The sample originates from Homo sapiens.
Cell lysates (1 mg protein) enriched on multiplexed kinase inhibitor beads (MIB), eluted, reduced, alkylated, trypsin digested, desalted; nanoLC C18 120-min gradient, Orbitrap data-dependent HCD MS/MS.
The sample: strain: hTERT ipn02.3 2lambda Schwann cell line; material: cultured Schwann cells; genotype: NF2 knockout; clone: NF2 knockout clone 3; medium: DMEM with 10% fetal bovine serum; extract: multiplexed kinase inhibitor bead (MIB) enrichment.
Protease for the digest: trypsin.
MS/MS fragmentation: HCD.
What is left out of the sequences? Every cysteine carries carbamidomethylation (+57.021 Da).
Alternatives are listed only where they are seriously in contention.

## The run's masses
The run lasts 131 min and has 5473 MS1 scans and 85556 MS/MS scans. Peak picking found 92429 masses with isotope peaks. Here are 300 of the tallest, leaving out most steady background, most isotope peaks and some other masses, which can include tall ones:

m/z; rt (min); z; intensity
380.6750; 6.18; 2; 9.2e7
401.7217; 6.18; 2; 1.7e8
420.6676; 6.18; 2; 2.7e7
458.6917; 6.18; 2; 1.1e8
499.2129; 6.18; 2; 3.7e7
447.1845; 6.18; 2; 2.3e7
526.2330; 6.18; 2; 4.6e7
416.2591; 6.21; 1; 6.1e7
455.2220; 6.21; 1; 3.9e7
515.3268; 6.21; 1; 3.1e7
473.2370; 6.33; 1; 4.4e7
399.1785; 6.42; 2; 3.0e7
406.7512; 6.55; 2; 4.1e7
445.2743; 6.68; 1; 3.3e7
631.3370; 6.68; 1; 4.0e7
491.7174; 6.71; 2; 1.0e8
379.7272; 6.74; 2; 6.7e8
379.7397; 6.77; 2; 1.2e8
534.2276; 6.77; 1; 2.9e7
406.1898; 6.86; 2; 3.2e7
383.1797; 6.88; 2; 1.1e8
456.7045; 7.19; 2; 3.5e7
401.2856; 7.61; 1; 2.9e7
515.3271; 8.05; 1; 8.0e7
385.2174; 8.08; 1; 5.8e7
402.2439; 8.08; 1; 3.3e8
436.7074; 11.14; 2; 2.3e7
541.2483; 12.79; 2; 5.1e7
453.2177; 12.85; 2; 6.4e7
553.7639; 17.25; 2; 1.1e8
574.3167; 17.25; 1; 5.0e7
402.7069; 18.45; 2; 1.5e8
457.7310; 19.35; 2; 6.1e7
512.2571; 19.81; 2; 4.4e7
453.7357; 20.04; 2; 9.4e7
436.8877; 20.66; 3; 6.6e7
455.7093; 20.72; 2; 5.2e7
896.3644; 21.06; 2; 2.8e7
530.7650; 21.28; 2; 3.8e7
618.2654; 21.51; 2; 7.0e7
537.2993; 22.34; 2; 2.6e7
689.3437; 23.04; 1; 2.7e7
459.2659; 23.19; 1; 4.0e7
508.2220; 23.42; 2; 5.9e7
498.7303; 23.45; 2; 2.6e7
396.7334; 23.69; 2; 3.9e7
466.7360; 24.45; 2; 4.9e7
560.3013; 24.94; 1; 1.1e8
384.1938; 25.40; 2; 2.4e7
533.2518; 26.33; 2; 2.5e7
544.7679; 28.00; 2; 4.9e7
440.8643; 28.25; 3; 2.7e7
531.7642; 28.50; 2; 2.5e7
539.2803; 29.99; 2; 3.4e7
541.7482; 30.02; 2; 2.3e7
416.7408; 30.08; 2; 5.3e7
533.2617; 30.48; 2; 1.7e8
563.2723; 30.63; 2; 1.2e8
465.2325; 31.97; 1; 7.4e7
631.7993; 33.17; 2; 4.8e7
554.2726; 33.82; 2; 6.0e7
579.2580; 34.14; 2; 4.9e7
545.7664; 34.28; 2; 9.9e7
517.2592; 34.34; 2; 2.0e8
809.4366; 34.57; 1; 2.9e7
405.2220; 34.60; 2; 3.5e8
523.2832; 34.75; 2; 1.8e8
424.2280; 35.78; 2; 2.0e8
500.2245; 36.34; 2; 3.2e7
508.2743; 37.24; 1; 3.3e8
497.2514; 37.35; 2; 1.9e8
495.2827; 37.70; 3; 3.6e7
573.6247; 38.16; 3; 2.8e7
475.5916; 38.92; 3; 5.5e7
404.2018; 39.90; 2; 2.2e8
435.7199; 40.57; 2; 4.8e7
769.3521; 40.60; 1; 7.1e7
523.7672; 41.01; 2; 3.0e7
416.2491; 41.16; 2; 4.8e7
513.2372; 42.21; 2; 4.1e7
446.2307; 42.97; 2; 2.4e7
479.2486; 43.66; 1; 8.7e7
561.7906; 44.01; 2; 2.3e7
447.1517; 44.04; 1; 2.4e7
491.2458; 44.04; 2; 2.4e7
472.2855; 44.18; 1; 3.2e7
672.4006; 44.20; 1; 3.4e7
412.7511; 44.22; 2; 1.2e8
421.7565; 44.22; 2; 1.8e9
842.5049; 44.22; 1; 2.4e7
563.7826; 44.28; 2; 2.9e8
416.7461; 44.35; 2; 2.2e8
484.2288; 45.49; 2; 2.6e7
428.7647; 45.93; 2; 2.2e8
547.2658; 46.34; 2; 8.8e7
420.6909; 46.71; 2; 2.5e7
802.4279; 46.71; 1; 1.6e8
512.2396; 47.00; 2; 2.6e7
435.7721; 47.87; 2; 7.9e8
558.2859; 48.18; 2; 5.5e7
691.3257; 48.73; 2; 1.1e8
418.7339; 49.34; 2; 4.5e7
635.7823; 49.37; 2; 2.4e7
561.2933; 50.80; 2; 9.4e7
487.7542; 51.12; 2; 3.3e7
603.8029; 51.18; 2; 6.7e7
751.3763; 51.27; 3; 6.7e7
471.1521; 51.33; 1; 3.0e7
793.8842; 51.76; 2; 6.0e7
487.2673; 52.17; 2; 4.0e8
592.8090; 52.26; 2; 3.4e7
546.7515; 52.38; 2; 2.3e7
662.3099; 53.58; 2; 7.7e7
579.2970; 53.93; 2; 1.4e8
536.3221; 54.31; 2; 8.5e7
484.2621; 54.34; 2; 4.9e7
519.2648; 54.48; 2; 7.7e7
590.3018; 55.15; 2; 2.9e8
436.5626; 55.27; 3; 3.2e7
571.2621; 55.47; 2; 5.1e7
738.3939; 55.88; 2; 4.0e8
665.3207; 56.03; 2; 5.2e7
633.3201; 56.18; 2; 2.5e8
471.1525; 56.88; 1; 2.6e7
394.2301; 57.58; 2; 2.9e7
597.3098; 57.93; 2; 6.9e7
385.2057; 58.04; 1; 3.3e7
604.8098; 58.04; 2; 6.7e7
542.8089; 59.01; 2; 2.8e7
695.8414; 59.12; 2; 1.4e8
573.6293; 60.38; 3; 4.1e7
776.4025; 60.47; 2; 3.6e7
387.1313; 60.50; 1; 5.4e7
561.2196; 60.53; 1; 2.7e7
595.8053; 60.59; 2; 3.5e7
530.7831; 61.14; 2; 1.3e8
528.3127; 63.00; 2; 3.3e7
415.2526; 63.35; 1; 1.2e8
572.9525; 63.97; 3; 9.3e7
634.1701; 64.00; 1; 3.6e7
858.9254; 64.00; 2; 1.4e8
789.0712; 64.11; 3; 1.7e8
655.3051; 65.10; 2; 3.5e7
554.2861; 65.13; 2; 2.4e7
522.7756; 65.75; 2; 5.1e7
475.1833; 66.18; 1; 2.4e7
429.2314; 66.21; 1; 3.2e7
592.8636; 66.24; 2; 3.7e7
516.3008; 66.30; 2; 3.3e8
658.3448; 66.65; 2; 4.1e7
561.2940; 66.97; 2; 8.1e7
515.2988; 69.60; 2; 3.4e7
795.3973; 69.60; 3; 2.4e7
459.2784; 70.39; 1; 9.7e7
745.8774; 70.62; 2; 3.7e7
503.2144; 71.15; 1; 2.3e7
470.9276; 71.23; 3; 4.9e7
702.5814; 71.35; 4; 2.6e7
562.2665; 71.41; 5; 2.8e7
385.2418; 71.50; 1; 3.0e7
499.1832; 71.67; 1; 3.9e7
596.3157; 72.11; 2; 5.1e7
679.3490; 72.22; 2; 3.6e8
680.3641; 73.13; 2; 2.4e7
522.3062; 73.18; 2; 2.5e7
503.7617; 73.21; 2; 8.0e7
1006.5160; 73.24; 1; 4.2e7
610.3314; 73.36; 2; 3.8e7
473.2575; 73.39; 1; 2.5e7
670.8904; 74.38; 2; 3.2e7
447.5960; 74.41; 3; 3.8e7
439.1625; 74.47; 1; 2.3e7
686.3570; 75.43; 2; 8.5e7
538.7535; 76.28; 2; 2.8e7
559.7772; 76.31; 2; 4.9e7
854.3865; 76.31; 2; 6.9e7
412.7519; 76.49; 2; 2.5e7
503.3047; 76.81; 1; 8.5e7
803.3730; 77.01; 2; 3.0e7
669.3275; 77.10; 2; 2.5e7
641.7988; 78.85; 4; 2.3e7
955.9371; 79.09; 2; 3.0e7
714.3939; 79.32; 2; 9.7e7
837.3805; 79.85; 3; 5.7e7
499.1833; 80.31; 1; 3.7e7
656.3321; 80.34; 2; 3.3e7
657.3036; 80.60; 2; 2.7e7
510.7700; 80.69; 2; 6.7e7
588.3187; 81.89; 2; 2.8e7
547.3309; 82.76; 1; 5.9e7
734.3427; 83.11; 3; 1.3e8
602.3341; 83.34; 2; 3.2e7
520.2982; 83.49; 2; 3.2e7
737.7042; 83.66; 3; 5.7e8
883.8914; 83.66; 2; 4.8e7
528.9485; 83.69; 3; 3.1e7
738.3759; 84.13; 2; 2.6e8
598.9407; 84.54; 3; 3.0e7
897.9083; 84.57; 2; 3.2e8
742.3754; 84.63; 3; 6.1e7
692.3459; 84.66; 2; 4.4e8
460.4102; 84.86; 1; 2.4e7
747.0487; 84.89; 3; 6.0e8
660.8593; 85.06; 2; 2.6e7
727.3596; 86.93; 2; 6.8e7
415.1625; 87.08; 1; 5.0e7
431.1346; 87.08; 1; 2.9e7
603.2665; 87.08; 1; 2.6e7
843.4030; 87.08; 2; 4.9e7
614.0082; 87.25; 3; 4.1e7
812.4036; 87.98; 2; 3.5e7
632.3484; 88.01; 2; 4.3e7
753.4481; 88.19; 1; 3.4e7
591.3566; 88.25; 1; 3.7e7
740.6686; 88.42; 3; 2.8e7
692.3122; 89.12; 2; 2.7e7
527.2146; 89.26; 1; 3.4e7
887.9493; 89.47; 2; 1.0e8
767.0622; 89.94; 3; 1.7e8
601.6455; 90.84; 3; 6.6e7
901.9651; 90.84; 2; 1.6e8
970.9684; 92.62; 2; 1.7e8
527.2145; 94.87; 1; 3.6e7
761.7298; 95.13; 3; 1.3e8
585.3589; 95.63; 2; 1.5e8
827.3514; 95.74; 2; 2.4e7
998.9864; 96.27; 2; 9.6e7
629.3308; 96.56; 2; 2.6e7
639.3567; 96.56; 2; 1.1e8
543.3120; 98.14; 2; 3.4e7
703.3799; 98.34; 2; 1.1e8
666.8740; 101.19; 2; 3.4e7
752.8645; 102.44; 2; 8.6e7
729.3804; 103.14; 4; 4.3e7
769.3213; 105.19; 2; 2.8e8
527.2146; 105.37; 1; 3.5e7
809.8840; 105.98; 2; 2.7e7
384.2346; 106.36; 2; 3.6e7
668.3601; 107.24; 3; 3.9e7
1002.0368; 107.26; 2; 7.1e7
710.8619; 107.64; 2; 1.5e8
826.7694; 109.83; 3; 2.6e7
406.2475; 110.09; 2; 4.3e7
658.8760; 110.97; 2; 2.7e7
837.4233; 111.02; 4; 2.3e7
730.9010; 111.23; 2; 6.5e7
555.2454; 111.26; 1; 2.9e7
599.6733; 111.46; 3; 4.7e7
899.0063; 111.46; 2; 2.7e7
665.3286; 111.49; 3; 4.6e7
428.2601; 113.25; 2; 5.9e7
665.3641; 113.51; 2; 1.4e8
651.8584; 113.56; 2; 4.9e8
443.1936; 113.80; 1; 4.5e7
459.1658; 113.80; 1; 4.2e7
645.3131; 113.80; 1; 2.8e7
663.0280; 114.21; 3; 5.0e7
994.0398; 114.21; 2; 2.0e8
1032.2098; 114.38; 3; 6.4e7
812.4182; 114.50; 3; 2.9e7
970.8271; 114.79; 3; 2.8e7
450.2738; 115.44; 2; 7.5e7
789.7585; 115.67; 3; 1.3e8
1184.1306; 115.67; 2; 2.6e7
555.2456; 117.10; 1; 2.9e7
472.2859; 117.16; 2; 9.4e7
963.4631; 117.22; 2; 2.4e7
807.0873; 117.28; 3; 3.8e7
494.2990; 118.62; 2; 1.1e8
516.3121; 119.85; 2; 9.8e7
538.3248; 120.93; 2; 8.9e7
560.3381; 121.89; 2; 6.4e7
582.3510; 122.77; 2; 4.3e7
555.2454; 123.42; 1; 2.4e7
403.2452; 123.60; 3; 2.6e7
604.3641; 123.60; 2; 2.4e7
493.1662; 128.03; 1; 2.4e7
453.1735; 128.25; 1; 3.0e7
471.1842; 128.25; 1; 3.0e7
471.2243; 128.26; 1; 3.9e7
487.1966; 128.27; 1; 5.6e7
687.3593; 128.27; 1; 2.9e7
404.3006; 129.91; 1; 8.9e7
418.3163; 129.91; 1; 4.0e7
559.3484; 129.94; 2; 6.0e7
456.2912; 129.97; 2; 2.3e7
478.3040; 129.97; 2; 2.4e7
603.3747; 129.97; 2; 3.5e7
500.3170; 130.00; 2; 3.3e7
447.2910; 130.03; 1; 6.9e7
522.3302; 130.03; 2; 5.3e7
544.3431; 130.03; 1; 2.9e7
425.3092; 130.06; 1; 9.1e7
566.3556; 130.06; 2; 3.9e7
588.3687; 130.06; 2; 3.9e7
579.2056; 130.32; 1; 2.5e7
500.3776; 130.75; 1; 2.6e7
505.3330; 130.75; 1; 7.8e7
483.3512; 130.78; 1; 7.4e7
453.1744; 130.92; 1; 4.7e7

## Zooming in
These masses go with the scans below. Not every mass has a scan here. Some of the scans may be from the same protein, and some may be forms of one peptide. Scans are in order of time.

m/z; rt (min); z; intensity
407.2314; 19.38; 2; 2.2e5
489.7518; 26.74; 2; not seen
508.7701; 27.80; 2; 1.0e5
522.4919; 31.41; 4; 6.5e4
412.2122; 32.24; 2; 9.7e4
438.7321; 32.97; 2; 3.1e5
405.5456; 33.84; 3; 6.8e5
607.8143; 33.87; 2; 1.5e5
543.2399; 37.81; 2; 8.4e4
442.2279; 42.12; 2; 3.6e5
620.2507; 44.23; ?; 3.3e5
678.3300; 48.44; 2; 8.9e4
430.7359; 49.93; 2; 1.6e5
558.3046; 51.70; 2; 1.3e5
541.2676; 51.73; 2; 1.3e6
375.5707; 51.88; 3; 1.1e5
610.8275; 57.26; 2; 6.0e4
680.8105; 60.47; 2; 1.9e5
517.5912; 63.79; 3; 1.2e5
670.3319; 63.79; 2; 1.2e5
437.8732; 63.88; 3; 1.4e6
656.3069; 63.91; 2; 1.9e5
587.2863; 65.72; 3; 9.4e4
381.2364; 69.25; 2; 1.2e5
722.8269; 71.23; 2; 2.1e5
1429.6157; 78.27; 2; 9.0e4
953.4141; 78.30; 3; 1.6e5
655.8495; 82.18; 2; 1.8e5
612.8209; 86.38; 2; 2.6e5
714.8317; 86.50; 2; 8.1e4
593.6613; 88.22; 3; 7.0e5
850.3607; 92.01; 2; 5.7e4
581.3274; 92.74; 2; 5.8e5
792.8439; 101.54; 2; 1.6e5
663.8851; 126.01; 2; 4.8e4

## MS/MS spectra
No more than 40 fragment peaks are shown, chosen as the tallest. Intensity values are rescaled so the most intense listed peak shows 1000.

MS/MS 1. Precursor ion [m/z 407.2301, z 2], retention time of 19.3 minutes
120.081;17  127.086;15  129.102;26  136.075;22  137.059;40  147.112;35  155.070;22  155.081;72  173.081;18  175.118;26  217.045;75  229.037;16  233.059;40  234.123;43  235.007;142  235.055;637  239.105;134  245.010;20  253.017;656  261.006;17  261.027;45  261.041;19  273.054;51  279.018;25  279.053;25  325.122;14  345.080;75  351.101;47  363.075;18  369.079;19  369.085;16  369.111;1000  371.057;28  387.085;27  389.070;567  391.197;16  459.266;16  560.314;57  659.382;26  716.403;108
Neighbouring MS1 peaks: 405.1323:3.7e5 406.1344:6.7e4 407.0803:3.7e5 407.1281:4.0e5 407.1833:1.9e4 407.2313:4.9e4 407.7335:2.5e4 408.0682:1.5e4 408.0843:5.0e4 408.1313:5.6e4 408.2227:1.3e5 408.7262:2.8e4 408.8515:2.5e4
Top candidate: PGVTNVAR
ID confidence: 85%
Fragment ions:
  127.086 a2
  155.081 b2
  175.118 y1
  459.266 y4
  560.314 y5
  659.382 y6
  716.403 y7

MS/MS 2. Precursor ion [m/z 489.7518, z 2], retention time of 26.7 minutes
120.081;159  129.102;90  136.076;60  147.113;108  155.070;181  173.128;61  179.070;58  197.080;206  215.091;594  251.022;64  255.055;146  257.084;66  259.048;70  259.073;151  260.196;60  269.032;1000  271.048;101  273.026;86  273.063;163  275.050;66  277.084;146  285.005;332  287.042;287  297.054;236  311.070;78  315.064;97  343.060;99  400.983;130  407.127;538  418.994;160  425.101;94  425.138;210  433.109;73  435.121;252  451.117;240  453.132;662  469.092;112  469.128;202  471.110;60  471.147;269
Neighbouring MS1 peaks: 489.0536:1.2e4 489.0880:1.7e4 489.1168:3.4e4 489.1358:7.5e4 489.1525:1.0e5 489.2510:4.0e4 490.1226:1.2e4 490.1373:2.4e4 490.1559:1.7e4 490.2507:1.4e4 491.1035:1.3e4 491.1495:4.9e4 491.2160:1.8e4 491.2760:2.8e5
Top candidate: M(+15.99)AALVEAEK via the M+1 peak
ID confidence: 20%
Next best: M(+15.99)EIQEAIK via the M+1 peak (prob. 10%)
More than one sequence is compatible with the scan.
Fragment ions (first sequence):
  129.102 y1-H2O
  147.113 y1

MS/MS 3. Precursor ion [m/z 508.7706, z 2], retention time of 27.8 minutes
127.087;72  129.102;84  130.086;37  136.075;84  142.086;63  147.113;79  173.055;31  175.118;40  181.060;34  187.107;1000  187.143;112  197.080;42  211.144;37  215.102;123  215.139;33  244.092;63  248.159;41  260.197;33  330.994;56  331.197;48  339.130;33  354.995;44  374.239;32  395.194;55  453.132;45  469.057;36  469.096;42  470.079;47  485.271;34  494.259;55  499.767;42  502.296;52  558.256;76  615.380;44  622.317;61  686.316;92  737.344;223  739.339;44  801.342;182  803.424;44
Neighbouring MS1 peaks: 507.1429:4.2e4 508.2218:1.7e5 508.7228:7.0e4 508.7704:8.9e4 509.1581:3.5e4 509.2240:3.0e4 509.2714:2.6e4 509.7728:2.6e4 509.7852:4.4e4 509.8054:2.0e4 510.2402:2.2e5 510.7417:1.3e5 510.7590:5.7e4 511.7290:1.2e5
Top candidate: QDGTIQNLK
ID confidence: 90%
Fragment ions:
  129.102 y1-H2O
  130.086 y1-NH3
  147.113 y1
  244.092 b2
  260.197 y2
  374.239 y3
  485.271 y4-NH3
  499.767 parent-H2O 2+
  502.296 y4
  615.380 y5
  739.339 b7-H2O
Apparently also in the isolation window: DVDGAYM(+15.99)TK, charge 2, m/z 508.22; its peaks: b2 215.102, y2 248.159, y3 395.194, y4 558.256, y6 686.316, y7 801.342

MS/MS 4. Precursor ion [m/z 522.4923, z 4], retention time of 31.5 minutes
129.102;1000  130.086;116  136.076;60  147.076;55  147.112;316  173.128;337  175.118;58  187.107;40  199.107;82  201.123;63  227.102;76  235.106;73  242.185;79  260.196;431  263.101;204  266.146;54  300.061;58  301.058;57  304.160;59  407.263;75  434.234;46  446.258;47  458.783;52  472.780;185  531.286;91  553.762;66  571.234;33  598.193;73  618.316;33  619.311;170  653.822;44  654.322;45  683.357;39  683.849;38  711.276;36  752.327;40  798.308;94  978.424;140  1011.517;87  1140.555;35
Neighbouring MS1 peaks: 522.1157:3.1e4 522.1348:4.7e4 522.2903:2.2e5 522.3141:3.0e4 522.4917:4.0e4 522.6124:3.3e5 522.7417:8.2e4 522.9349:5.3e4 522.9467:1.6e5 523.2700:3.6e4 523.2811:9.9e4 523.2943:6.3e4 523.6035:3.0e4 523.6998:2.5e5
Top candidate: SSSDHHFNQTIGSASPSTAR
ID confidence: 90%
Fragment ions:
  147.076 a2
  175.118 y1
  266.146 y5 2+
  434.234 y4
  531.286 y5
  571.234 b10 2+
  618.316 y6
  798.308 b7

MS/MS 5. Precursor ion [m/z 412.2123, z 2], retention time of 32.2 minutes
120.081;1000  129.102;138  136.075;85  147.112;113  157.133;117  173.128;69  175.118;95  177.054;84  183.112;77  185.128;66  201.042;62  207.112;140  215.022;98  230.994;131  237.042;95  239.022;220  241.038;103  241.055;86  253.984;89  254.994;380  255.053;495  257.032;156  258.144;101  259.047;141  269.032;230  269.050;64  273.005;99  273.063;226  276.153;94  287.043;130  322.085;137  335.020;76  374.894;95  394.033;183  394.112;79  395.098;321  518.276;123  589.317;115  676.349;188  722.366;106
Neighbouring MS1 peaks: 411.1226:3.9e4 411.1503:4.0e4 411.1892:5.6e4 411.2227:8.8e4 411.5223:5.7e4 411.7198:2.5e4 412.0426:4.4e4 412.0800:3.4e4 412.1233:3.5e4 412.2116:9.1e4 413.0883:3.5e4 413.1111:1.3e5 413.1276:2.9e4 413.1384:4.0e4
Top candidate: FSALEEK
ID confidence: 99%
Fragment ions:
  120.081 F immonium
  129.102 y1-H2O
  147.112 y1
  207.112 a2
  258.144 y2-H2O
  276.153 y2
  518.276 y4
  589.317 y5
  676.349 y6

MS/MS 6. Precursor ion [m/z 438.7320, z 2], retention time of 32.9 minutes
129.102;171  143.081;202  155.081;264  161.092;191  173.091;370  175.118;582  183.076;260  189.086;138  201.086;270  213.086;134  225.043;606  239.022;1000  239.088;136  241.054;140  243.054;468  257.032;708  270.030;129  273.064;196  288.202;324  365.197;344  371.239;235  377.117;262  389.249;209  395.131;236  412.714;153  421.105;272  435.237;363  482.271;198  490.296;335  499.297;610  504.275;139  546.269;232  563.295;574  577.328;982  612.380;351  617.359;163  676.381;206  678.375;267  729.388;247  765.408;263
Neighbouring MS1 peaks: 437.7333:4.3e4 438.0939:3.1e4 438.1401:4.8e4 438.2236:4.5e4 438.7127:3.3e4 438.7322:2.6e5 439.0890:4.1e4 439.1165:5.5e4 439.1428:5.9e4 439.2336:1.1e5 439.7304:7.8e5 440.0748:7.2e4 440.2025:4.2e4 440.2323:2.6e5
Top candidate: EALQM(+15.99)LR
ID confidence: 99%
Fragment ions:
  173.091 a2
  175.118 y1
  183.076 b2-H2O
  201.086 b2
  288.202 y2
  371.239 y3-CH4SO
  435.237 y3
  499.297 y4-CH4SO
  546.269 y4-NH3
  563.295 y4
  612.380 y5-CH4SO
  676.381 y5

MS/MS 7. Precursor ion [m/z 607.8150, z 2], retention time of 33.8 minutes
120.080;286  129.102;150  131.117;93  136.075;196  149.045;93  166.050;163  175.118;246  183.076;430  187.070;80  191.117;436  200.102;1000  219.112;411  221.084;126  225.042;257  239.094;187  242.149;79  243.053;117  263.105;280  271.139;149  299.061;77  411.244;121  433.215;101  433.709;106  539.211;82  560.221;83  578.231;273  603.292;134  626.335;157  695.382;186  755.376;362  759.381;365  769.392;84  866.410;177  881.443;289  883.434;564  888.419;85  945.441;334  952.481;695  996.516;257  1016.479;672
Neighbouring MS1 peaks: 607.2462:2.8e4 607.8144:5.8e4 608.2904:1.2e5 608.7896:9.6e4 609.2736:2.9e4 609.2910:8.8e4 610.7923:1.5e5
Top candidate: AFLQENTHVR
ID confidence: 99%
Fragment ions:
  120.080 F immonium
  175.118 y1
  191.117 a2
  219.112 b2
  411.244 y3
  433.215 y7-H2O 2+
  433.709 y7-NH3 2+
  626.335 y5
  755.376 y6
  866.410 y7-NH3
  883.434 y7
  996.516 y8

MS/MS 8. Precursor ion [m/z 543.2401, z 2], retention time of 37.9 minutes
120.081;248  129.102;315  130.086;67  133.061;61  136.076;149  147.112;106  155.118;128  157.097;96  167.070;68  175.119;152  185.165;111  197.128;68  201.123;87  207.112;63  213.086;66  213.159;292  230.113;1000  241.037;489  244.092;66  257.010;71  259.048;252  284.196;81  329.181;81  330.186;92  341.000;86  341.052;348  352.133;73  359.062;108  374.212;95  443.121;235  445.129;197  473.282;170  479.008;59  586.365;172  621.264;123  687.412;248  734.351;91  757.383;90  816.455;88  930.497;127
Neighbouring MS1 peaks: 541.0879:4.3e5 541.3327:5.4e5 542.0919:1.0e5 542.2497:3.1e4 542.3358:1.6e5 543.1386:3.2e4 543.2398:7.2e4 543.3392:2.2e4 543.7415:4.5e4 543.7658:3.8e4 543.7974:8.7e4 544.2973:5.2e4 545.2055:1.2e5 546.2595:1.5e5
Top candidate: M(+15.99)GFLCNEAK
ID confidence: 75%
Fragment ions:
  120.081 F immonium
  129.102 y1-H2O
  130.086 y1-NH3
  147.112 y1
  201.123 y2-NH3
  329.181 y3-H2O
  352.133 b3
  621.264 y5
  734.351 y6

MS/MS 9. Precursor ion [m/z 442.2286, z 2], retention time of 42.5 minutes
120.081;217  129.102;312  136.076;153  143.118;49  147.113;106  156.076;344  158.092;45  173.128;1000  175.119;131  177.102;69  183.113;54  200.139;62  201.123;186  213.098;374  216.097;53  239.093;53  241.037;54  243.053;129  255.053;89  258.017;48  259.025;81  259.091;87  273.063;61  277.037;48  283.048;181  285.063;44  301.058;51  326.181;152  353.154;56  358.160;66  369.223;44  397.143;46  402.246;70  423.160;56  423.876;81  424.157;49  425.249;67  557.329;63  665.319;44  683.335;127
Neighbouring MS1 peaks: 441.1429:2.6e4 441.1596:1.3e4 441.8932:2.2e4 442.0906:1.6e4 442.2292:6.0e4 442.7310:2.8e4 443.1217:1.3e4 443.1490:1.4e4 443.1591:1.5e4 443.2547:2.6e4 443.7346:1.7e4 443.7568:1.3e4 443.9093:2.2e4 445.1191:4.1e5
Top candidate: TVEEVLGH
ID confidence: 99%
Fragment ions:
  156.076 y1
  173.128 a2
  183.113 b2-H2O
  201.123 b2
  213.098 y2
  259.091 EE internal
  326.181 y3
  358.160 VEE internal
  425.249 y4
  665.319 y6-H2O
  683.335 y6

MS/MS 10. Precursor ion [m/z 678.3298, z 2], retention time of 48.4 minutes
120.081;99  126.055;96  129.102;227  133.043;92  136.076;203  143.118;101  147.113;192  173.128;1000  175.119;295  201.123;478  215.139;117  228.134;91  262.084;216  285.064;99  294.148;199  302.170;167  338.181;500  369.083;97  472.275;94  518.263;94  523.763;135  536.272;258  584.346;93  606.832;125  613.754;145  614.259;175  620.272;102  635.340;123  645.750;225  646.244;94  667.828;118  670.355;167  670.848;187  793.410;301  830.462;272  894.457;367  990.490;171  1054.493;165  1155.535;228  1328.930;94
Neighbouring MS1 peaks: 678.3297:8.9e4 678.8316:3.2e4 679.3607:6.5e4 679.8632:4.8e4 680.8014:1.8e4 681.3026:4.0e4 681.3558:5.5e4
Top candidate: SLTCTSAVEIM(+15.99)K
ID confidence: 99%
Fragment ions:
  129.102 y1-H2O
  133.043 C(cam) immonium
  147.113 y1
  173.128 a2
  201.123 b2
  215.139 LT internal
  262.084 TC internal
  294.148 y2
  302.170 b3
  472.275 y4-CH4SO
  518.263 y4-H2O
  536.272 y4
  635.340 y5
  793.410 y7
  830.462 y8-CH4SO
  894.457 y8
  990.490 y9-CH4SO
  1054.493 y9
  1155.535 y10

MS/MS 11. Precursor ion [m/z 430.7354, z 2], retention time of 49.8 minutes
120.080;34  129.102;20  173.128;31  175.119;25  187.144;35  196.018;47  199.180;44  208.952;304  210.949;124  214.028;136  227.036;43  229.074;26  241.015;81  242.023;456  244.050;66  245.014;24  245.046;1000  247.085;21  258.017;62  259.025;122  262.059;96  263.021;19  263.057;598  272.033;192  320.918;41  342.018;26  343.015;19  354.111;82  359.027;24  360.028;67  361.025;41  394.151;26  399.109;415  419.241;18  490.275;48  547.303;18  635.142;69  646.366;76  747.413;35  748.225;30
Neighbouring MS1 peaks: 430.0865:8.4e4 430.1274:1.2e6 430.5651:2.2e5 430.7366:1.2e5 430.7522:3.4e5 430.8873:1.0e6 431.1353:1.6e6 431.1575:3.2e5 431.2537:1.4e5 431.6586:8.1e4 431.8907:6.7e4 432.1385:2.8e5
Against scan 6, the neutral mass is about 15.99 Da lighter. The peaks in common include scan 6's y1. Moved by the same mass: scan 6's y3 to 419.241, y4 to 547.303.
Top candidate: EALQMLR
ID confidence: 90%
Fragment ions:
  175.119 y1
  419.241 y3
  547.303 y4

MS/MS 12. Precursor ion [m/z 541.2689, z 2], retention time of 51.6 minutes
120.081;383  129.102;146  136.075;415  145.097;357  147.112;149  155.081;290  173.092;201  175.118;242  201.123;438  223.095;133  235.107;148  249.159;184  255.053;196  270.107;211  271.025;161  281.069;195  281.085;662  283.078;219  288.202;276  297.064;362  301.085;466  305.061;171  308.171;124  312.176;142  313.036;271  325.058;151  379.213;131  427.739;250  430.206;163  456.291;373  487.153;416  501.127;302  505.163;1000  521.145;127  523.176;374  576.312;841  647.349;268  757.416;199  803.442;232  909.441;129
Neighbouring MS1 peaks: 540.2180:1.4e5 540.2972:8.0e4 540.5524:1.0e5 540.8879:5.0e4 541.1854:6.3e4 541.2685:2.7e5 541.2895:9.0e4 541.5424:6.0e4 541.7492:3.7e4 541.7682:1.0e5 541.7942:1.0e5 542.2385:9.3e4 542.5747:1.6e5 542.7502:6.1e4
Top candidate: unassigned

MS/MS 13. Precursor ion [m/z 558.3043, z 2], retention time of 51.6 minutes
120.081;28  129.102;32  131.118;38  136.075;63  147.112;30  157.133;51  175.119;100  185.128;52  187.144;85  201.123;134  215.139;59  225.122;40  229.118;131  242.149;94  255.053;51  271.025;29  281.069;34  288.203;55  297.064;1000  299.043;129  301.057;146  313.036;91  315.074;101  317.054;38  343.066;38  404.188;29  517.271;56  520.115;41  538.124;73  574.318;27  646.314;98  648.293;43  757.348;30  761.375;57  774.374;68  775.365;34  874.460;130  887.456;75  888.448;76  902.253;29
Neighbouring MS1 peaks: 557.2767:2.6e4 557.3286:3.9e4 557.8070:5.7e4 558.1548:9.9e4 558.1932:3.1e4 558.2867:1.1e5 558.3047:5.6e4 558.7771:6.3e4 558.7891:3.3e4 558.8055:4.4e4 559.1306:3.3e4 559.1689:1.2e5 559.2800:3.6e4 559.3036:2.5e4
Top candidate: IQLLQEESR
ID confidence: 90%
Fragment ions:
  175.119 y1
  225.122 b2-NH3
  242.149 b2
  648.293 y5
  761.375 y6
  874.460 y7
Apparently also in the isolation window: VELQELNDR, charge 2, m/z 558.29; its peaks: b2 229.118, y3 404.188, y4 517.271, y5 646.314, y6 774.374, y7 887.456

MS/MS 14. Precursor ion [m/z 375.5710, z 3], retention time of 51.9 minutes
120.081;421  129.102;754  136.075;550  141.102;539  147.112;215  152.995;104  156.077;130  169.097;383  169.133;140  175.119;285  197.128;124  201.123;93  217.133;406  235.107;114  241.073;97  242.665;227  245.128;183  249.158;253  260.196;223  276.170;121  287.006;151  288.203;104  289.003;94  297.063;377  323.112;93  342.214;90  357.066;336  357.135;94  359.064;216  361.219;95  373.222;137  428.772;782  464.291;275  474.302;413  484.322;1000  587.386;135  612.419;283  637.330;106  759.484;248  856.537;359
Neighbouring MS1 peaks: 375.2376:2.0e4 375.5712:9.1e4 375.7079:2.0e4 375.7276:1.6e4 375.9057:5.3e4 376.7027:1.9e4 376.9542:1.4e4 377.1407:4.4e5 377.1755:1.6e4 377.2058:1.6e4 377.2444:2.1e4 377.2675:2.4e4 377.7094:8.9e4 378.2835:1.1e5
Top candidate: VPAPFKPVIR via the M+1 peak
ID confidence: 99%
Fragment ions:
  120.081 F immonium
  169.133 a2
  175.119 y1
  197.128 b2
  242.665 y4 2+
  288.203 y2
  342.214 y9 3+
  373.222 PFK internal
  428.772 y7 2+
  464.291 y8 2+
  484.322 y4
  612.419 y5
  759.484 y6
  856.537 y7

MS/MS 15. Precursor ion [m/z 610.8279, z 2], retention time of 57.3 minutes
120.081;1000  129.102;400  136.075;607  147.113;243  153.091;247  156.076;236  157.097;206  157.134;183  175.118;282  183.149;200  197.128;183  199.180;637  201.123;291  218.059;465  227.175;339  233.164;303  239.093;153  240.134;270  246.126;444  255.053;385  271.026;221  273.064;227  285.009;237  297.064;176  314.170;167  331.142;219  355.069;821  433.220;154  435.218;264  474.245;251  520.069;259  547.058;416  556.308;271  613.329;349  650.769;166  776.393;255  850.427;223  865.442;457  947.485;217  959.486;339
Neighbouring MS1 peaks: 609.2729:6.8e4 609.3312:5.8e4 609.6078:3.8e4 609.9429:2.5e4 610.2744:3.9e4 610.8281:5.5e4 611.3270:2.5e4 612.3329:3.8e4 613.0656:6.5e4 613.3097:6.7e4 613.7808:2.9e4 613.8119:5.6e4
Top candidate: ILEPGYLGSSGK
ID confidence: 90%
Fragment ions:
  129.102 y1-H2O
  136.075 Y immonium
  147.113 y1
  199.180 a2
  227.175 b2
  433.220 y9 2+
  435.218 y5
  865.442 y9

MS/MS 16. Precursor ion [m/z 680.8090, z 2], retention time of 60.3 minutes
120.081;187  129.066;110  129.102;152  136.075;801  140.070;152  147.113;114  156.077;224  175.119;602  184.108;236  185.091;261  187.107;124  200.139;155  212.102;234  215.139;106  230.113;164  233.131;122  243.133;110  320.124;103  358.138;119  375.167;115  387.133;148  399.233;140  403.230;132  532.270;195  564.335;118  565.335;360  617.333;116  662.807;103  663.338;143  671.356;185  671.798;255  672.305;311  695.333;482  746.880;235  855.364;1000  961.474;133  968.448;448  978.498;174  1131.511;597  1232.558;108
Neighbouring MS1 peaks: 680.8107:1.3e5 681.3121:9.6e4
Top candidate: QTYLCYEVER
ID confidence: 99%
Fragment ions:
  136.075 Y immonium
  175.119 y1
  212.102 b2-H2O
  230.113 b2
  375.167 b3-H2O
  403.230 y3
  532.270 y4
  672.305 parent-NH3 2+
  695.333 y5
  855.364 y6
  968.448 y7
  1131.511 y8
  1232.558 y9

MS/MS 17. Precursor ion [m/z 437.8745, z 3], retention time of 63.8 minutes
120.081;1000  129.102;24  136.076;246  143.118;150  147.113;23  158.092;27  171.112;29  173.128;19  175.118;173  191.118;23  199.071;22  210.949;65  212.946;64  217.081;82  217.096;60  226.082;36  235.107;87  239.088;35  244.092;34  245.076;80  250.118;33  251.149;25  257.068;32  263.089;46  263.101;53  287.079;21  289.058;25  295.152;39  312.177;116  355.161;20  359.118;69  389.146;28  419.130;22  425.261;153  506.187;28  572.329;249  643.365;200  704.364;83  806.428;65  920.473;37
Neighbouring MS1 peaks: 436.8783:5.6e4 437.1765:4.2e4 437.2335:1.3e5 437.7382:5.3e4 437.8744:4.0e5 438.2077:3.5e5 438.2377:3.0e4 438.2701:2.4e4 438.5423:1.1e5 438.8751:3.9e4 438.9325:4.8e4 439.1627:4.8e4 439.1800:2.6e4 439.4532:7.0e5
Top candidate: FDENYAFLHR
ID confidence: 99%
Fragment ions:
  120.081 F immonium
  136.076 Y immonium
  158.092 y1-NH3
  175.118 y1
  217.081 DE-CO internal
  226.082 EN-H2O internal
  235.107 a2
  244.092 EN internal
  245.076 DE internal
  251.149 LH internal
  263.101 b2
  295.152 y2-NH3
  312.177 y2
  359.118 DEN internal
  425.261 y3
  506.187 b4
  572.329 y4
  643.365 y5
  806.428 y6
  920.473 y7

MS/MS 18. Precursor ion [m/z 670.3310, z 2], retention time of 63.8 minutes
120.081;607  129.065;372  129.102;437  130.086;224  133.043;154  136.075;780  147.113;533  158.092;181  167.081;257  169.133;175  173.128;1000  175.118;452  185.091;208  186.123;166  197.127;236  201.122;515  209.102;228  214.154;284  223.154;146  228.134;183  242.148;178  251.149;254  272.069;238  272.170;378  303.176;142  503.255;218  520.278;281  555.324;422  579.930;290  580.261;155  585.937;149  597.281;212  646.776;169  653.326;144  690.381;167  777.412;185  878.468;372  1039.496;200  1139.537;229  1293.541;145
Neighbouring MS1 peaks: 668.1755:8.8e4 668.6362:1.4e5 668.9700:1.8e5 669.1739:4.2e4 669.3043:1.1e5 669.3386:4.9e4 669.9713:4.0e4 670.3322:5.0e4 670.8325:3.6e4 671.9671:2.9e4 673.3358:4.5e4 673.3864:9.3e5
Compared with scan 10, this peptide measures about 16.00 Da lighter. The peaks in common include that scan's b2 and y1. Shifted by that mass: that scan's y4 to 520.278, y7 to 777.412, y8 to 878.468, y10 to 1139.537.
Top candidate: SLTCTSAVEIMK
ID confidence: 99%
Fragment ions:
  129.102 y1-H2O
  130.086 y1-NH3
  133.043 C(cam) immonium
  147.113 y1
  173.128 a2
  201.122 b2
  503.255 y4-NH3
  520.278 y4
  690.381 y6
  777.412 y7
  878.468 y8
  1139.537 y10

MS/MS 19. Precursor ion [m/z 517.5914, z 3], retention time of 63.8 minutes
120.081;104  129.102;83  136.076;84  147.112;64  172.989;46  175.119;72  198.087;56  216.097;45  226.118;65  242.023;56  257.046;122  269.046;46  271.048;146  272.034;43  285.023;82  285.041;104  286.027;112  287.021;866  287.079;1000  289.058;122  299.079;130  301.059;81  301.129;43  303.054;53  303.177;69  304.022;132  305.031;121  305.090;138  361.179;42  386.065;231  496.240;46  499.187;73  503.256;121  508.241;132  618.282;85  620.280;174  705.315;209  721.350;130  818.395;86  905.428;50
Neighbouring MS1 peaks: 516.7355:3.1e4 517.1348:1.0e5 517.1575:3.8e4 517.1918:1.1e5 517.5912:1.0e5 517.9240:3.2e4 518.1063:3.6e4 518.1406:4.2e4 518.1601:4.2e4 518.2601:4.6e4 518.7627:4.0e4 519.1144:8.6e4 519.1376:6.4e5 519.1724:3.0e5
Top candidate: HYVYGPLPQSFDK
ID confidence: 90%
Fragment ions:
  120.081 F immonium
  129.102 y1-H2O
  136.076 Y immonium
  147.112 y1
  301.129 b2
  361.179 y6 2+
  496.240 y4
  620.280 b5
  721.350 y6

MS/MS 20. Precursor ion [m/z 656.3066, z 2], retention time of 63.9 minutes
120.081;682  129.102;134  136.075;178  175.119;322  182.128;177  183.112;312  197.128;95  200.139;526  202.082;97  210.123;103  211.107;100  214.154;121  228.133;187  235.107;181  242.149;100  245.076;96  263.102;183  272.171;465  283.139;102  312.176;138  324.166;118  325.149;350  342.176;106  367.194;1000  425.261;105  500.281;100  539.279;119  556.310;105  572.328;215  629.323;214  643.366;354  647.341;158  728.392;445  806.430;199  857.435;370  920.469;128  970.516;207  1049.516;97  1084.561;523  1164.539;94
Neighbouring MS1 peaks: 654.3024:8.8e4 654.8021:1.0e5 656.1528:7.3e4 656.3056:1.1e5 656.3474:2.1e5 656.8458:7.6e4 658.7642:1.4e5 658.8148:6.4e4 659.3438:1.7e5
The same neutral mass as scan 17, at another charge and at about the same time. The peaks in common include that scan's b2, y1, y2, y3, y4, y5, y6 and y7.
Top candidate: FDENYAFLHR
ID confidence: 99%
Fragment ions:
  120.081 F immonium
  136.075 Y immonium
  175.119 y1
  235.107 a2
  263.102 b2
  312.176 y2
  425.261 y3
  572.328 y4
  643.366 y5
  806.430 y6
  920.469 y7
  1049.516 y8
  1164.539 y9

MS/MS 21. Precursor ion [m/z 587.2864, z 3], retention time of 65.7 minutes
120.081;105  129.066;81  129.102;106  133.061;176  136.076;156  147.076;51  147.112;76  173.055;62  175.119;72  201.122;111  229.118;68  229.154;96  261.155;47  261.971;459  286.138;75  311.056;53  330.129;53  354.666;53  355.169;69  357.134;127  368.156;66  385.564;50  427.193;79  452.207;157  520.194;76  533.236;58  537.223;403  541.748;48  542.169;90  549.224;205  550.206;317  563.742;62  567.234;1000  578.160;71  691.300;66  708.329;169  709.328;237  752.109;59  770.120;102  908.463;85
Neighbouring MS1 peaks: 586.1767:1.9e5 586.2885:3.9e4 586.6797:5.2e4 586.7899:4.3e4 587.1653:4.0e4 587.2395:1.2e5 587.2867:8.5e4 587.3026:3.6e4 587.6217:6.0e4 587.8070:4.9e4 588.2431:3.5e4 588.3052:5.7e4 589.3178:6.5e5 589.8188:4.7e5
Top candidate: QQETEHVYELLENK
ID confidence: 60%
Fragment ions:
  129.102 y1-H2O
  136.076 Y immonium
  147.112 y1
  261.155 y2
  368.156 b3-H2O
  563.742 b9-H2O 2+
  908.463 y7

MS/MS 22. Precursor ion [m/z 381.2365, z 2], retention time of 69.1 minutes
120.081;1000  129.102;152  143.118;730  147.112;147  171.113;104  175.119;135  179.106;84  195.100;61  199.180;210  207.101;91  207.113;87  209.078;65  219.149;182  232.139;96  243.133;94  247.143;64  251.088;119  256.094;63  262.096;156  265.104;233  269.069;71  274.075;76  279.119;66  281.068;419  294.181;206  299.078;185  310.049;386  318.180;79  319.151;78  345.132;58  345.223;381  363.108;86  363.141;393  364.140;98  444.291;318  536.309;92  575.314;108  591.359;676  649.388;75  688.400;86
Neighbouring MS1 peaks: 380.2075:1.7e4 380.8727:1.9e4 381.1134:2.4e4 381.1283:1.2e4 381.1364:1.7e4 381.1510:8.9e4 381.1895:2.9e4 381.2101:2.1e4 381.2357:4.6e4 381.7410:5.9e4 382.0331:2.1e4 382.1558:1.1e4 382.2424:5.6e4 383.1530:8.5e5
Top candidate: VAFVLGR
ID confidence: 98%
Fragment ions:
  120.081 F immonium
  143.118 a2
  171.113 b2
  175.119 y1
  219.149 FV-CO internal
  232.139 y2
  247.143 FV internal
  318.180 b3
  345.223 y3
  444.291 y4
  591.359 y5

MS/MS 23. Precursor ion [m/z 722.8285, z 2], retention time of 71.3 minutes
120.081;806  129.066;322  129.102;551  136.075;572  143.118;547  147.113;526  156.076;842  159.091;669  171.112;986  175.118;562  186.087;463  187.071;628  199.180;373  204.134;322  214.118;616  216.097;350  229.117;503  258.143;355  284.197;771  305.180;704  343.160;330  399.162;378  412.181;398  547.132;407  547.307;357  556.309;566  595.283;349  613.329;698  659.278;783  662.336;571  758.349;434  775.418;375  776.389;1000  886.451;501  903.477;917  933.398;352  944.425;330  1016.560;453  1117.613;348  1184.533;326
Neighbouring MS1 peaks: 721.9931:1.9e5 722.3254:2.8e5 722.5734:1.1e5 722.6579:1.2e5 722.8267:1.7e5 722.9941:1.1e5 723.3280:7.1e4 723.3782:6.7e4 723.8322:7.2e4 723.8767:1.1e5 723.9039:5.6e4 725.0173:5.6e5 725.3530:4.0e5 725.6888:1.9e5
Top candidate: LDNGTWVLM(+15.99)DQH
ID confidence: 99%
Fragment ions:
  156.076 y1
  159.091 W immonium
  229.117 b2
  343.160 b3
  399.162 y3
  595.283 y5-CH4SO
  659.278 y5
  758.349 y6
  944.425 y7

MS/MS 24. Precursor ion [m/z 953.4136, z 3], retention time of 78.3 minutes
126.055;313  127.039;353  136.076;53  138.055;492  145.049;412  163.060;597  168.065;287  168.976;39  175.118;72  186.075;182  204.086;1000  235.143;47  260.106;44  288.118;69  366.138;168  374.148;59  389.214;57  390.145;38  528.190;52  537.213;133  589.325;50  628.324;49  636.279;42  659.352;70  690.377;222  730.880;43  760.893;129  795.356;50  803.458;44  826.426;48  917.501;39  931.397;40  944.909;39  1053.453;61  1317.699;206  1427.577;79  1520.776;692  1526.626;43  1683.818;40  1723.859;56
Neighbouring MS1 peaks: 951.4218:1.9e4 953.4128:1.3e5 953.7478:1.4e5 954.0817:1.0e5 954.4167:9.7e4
Top candidate: TGEIN(+1540.53)ITSIVDR
ID confidence: 90%
Fragment ions:
  138.055 ox HexNAc fragment
  168.065 ox HexNAc-2H2O
  175.118 y1
  186.075 ox HexNAc-H2O
  204.086 ox HexNAc
  288.118 b3
  366.138 ox HexHexNAc
  389.214 y3
  528.190 ox Hex2HexNAc
  589.325 y5
  628.324 b6
  659.352 Y0 2+
  690.377 y6
  760.893 Y1 2+
  803.458 y7
  917.501 y8
  1317.699 Y0
  1520.776 Y1
  1723.859 Y2

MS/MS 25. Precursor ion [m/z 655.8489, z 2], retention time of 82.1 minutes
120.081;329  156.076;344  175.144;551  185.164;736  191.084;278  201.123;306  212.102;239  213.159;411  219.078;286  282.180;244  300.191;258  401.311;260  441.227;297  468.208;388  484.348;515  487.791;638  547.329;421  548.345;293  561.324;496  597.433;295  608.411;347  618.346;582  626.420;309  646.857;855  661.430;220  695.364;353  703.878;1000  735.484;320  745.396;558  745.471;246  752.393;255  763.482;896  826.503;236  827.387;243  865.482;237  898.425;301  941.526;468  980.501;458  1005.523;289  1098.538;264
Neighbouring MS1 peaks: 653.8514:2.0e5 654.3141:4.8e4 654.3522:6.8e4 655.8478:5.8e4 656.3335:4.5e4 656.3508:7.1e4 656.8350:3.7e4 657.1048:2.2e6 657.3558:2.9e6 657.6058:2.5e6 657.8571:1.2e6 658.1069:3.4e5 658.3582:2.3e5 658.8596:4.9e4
Top candidate: LVSLASEVQDLH
ID confidence: 85%
Fragment ions:
  156.076 y1
  185.164 a2
  213.159 b2
  282.180 b3-H2O
  300.191 b3
  827.387 y7
  898.425 y8
  1098.538 y10

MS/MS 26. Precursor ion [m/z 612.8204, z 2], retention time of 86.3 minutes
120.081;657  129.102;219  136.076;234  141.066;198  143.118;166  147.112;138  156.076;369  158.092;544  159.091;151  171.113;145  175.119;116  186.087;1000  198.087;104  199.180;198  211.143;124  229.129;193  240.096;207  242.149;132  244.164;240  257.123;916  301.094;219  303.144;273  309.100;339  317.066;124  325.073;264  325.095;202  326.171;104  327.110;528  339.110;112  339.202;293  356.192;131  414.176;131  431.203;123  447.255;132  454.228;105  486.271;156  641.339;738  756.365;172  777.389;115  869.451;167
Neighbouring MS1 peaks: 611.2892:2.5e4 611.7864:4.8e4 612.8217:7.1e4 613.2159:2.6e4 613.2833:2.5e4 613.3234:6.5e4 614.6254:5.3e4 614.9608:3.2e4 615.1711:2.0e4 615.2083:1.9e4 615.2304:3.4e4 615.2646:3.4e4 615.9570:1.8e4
Top candidate: NAAVIDPLQFH
ID confidence: 99%
Fragment ions:
  120.081 F immonium
  143.118 AV-CO internal
  156.076 y1
  158.092 a2
  171.113 AV internal
  186.087 b2
  211.143 PL internal
  229.129 a3
  240.096 b3-NH3
  242.149 LQ internal
  257.123 b3
  303.144 y2
  326.171 IDP internal
  339.202 PLQ internal
  356.192 b4
  414.176 y3-NH3
  431.203 y3
  454.228 DPLQ internal
  486.271 PLQF internal
  641.339 y5
  756.365 y6
  869.451 y7

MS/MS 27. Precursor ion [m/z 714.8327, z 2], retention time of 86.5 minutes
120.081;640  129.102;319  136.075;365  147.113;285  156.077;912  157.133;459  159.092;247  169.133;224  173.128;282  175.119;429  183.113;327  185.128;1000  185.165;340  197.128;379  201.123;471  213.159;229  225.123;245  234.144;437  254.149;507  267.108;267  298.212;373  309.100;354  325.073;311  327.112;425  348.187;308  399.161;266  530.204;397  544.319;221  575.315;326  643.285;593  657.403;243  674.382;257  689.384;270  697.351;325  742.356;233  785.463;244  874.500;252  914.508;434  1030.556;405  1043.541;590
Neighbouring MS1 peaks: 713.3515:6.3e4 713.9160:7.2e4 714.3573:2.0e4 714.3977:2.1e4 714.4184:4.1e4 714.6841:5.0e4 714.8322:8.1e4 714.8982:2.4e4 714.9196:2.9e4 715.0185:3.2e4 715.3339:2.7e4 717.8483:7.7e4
Against scan 23, the neutral mass is about 15.99 Da lighter. Shared peaks include that scan's y1 and y3. Moved by the same mass: scan 23's y5 to 643.285, y6 to 742.356.
Top candidate: LDNGTWVLMDQH
ID confidence: 90%
Fragment ions:
  156.077 y1
  159.092 W immonium
  201.123 a2
  267.108 y2-NH3
  399.161 y3
  530.204 y4
  643.285 y5
  742.356 y6

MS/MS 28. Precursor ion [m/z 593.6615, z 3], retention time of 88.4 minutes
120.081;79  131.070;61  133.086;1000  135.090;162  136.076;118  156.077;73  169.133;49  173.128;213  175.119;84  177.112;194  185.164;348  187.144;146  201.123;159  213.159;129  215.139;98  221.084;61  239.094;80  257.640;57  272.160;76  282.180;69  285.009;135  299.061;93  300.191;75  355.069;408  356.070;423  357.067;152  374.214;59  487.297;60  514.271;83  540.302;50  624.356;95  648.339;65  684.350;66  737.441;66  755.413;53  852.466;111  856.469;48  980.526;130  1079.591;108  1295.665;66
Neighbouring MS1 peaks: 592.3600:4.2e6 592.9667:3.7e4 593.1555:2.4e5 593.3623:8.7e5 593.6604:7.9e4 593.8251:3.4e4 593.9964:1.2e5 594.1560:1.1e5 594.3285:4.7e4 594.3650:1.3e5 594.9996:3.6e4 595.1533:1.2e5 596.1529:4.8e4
Compared with scan 25, the neutral mass is about 468.28 Da heavier. Shared peaks include scan 25's b2 and b3. Moved by the same mass: scan 25's y1 to 624.356 (y5 here), y7 to 1295.665 (y11 here).
Top candidate: LVSLASEVQDLHLAQR
ID confidence: 99%
Fragment ions:
  175.119 y1
  185.164 a2
  213.159 b2
  272.160 SLA internal
  282.180 b3-H2O
  300.191 b3
  374.214 y3
  487.297 y4
  540.302 y9 2+
  624.356 y5
  648.339 y11 2+
  737.441 y6
  852.466 y7
  980.526 y8
  1079.591 y9
  1295.665 y11

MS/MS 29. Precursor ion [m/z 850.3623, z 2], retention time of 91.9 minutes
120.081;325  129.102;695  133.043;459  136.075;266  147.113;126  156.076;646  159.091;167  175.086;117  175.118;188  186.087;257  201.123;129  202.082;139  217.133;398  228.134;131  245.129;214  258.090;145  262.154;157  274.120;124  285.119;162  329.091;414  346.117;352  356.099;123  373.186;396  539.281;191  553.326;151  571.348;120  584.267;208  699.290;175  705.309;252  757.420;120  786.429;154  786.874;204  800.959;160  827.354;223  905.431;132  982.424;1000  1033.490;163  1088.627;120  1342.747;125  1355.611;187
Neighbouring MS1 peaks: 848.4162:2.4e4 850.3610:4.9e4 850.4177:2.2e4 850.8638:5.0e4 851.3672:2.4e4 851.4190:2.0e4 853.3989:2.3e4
Top candidate: QGCPFQPWDGLEEH
ID confidence: 99%
Fragment ions:
  120.081 F immonium
  133.043 C(cam) immonium
  156.076 y1
  159.091 W immonium
  186.087 b2
  285.119 y2
  329.091 b3-NH3
  346.117 b3
  373.186 PFQ internal
  584.267 y5
  699.290 y6
  982.424 y8

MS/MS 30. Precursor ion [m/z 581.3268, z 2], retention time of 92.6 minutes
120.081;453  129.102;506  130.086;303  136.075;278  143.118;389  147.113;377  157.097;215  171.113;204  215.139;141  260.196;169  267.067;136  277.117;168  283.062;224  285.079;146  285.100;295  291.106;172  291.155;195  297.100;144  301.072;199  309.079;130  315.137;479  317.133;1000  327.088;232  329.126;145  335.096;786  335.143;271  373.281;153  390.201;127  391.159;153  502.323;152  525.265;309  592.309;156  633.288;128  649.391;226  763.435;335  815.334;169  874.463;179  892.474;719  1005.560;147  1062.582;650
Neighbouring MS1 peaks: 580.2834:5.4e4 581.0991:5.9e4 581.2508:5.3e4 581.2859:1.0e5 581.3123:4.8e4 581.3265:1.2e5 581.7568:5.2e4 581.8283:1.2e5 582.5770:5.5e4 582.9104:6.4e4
Top candidate: VGIENFELLK
ID confidence: 99%
Fragment ions:
  120.081 F immonium
  129.102 a2
  130.086 y1-NH3
  143.118 GI-CO internal
  147.113 y1
  157.097 b2
  171.113 GI internal
  260.196 y2
  277.117 FE internal
  373.281 y3
  390.201 FEL internal
  391.159 ENF internal
  502.323 y4
  649.391 y5
  763.435 y6
  874.463 y7-H2O
  892.474 y7
  1005.560 y8
  1062.582 y9

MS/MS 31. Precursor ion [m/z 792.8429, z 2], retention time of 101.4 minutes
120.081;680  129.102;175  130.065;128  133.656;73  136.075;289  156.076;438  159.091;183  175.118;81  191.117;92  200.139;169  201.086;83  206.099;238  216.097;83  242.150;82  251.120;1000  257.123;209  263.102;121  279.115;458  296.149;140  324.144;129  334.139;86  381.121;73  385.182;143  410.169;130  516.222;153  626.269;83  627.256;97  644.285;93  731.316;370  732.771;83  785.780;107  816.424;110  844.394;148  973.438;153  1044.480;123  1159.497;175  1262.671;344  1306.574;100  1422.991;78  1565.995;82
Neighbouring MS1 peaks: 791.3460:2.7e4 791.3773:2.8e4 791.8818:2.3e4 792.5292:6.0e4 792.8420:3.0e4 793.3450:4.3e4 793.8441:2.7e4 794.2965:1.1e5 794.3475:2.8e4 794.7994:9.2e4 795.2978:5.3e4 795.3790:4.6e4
Top candidate: MFFDAELSQMQTH
ID confidence: 99%
Fragment ions:
  120.081 F immonium
  156.076 y1
  201.086 AE internal
  216.097 SQ internal
  251.120 a2
  257.123 y2
  263.102 FD internal
  279.115 b2
  334.139 FDA internal
  385.182 y3
  410.169 FFD internal
  516.222 y4
  626.269 y5-H2O
  627.256 y5-NH3
  644.285 y5
  731.316 y6
  844.394 y7
  973.438 y8
  1044.480 y9
  1159.497 y10
  1306.574 y11

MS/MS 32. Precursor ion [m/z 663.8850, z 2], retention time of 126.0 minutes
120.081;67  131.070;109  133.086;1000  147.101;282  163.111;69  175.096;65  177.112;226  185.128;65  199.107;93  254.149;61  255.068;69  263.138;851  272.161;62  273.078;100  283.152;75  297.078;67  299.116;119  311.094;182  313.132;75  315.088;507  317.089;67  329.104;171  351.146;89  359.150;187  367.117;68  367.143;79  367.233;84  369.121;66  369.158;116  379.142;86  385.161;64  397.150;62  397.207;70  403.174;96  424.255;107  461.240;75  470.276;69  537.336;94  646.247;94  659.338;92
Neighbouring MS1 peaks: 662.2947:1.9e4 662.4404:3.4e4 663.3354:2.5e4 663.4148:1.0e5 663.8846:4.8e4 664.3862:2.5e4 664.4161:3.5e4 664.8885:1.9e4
Top candidate: ALSLLGLPTPTPF
ID confidence: 85%
Fragment ions:
  120.081 F immonium
  185.128 b2
  254.149 b3-H2O
  263.138 y2
  272.161 b3
  367.233 b4-H2O
  397.207 PTPT internal
  461.240 y4
  537.336 b6-H2O
  659.338 y6

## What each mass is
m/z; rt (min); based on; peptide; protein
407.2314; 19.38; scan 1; PGVTNVAR; RPS6KA5
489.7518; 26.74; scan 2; M(+15.99)AALVEAEK via the M+1 peak (only a guess); PDE4DIP, if the peptide is right
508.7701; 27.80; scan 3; QDGTIQNLK; PDE4DIP
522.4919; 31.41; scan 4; SSSDHHFNQTIGSASPSTAR; DSG1, a contaminant
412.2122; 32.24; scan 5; FSALEEK; PDE4DIP
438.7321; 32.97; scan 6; EALQM(+15.99)LR; APOBEC3B (or a close relative)
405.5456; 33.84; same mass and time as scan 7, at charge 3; AFLQENTHVR; APOBEC3B (or a close relative)
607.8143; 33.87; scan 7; AFLQENTHVR; APOBEC3B (or a close relative)
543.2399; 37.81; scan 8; M(+15.99)GFLCNEAK (uncertain); APOBEC3B, if the peptide is right
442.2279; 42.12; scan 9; TVEEVLGH; ATP2A2
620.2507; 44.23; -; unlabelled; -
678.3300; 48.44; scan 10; SLTCTSAVEIM(+15.99)K; RPS6KA5
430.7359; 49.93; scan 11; EALQMLR; APOBEC3B (or a close relative)
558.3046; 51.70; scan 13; IQLLQEESR; PDE4DIP
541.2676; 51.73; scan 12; unlabelled; -
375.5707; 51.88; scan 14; VPAPFKPVIR via the M+1 peak; RPS6KA5
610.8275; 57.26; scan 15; ILEPGYLGSSGK; PDE4DIP
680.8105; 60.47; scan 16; QTYLCYEVER; APOBEC3B
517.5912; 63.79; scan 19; HYVYGPLPQSFDK; COX4I1
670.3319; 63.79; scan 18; SLTCTSAVEIMK; RPS6KA5
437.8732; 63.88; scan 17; FDENYAFLHR; APOBEC3B
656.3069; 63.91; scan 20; FDENYAFLHR; APOBEC3B
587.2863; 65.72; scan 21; QQETEHVYELLENK (uncertain); PDE4DIP, if the peptide is right
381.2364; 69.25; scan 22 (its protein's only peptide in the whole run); VAFVLGR; PER1 (rests on one peptide)
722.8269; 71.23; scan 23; LDNGTWVLM(+15.99)DQH; APOBEC3B
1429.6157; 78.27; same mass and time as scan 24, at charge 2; TGEIN(+1540.53)ITSIVDR; DSG1, a contaminant
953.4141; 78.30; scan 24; TGEIN(+1540.53)ITSIVDR; DSG1, a contaminant
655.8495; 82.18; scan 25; LVSLASEVQDLH; MBOAT7
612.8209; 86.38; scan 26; NAAVIDPLQFH; RPS6KA5
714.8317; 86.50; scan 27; LDNGTWVLMDQH; APOBEC3B
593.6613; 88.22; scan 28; LVSLASEVQDLHLAQR; MBOAT7
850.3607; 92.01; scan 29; QGCPFQPWDGLEEH; APOBEC3B
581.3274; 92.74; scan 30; VGIENFELLK; RPS6KA5
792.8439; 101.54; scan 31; MFFDAELSQMQTH; KRT5 (or a close relative), a contaminant
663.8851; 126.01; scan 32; ALSLLGLPTPTPF; MBOAT7

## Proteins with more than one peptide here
- Scans 1, 10, 14, 18, 26 and 30: 5 peptides of Ribosomal protein S6 kinase alpha-5 (RPS6KA5, O75582). These scans cover residues 44-53, 331-340, 387-397, 403-410 and 628-639 of its 802 residues.
- Scans 3, 5, 13 and 15: 4 peptides of Myomegalin (PDE4DIP, Q5VU43). These scans cover residues 109-117, 279-287, 496-502 and 1799-1810 of its 2346 residues. Scans 2 and 21 may belong here too.
- Scans 4 and 24: 2 peptides of Desmoglein-1 (DSG1, Q02413), a common contaminant. These scans cover residues 106-117 and 1017-1036 of its 1049 residues.
- Scans 6, 7, 11, 16, 17, 20, 23, 27 and 29: 6 peptides of DNA dC->dU-editing enzyme APOBEC-3B (APOBEC3B, Q9UH17). These scans cover residues 174-183, 213-234, 295-304, 321-327 and 352-365 of its 382 residues. 2 of the peptides could also come from a close relative. Scan 8 may belong here too.
- Scans 25, 28 and 32: 3 peptides of Membrane-bound acylglycerophosphatidylinositol O-acyltransferase MBOAT7 (MBOAT7, Q96N66). These scans cover residues 88-100 and 112-127 of its 472 residues.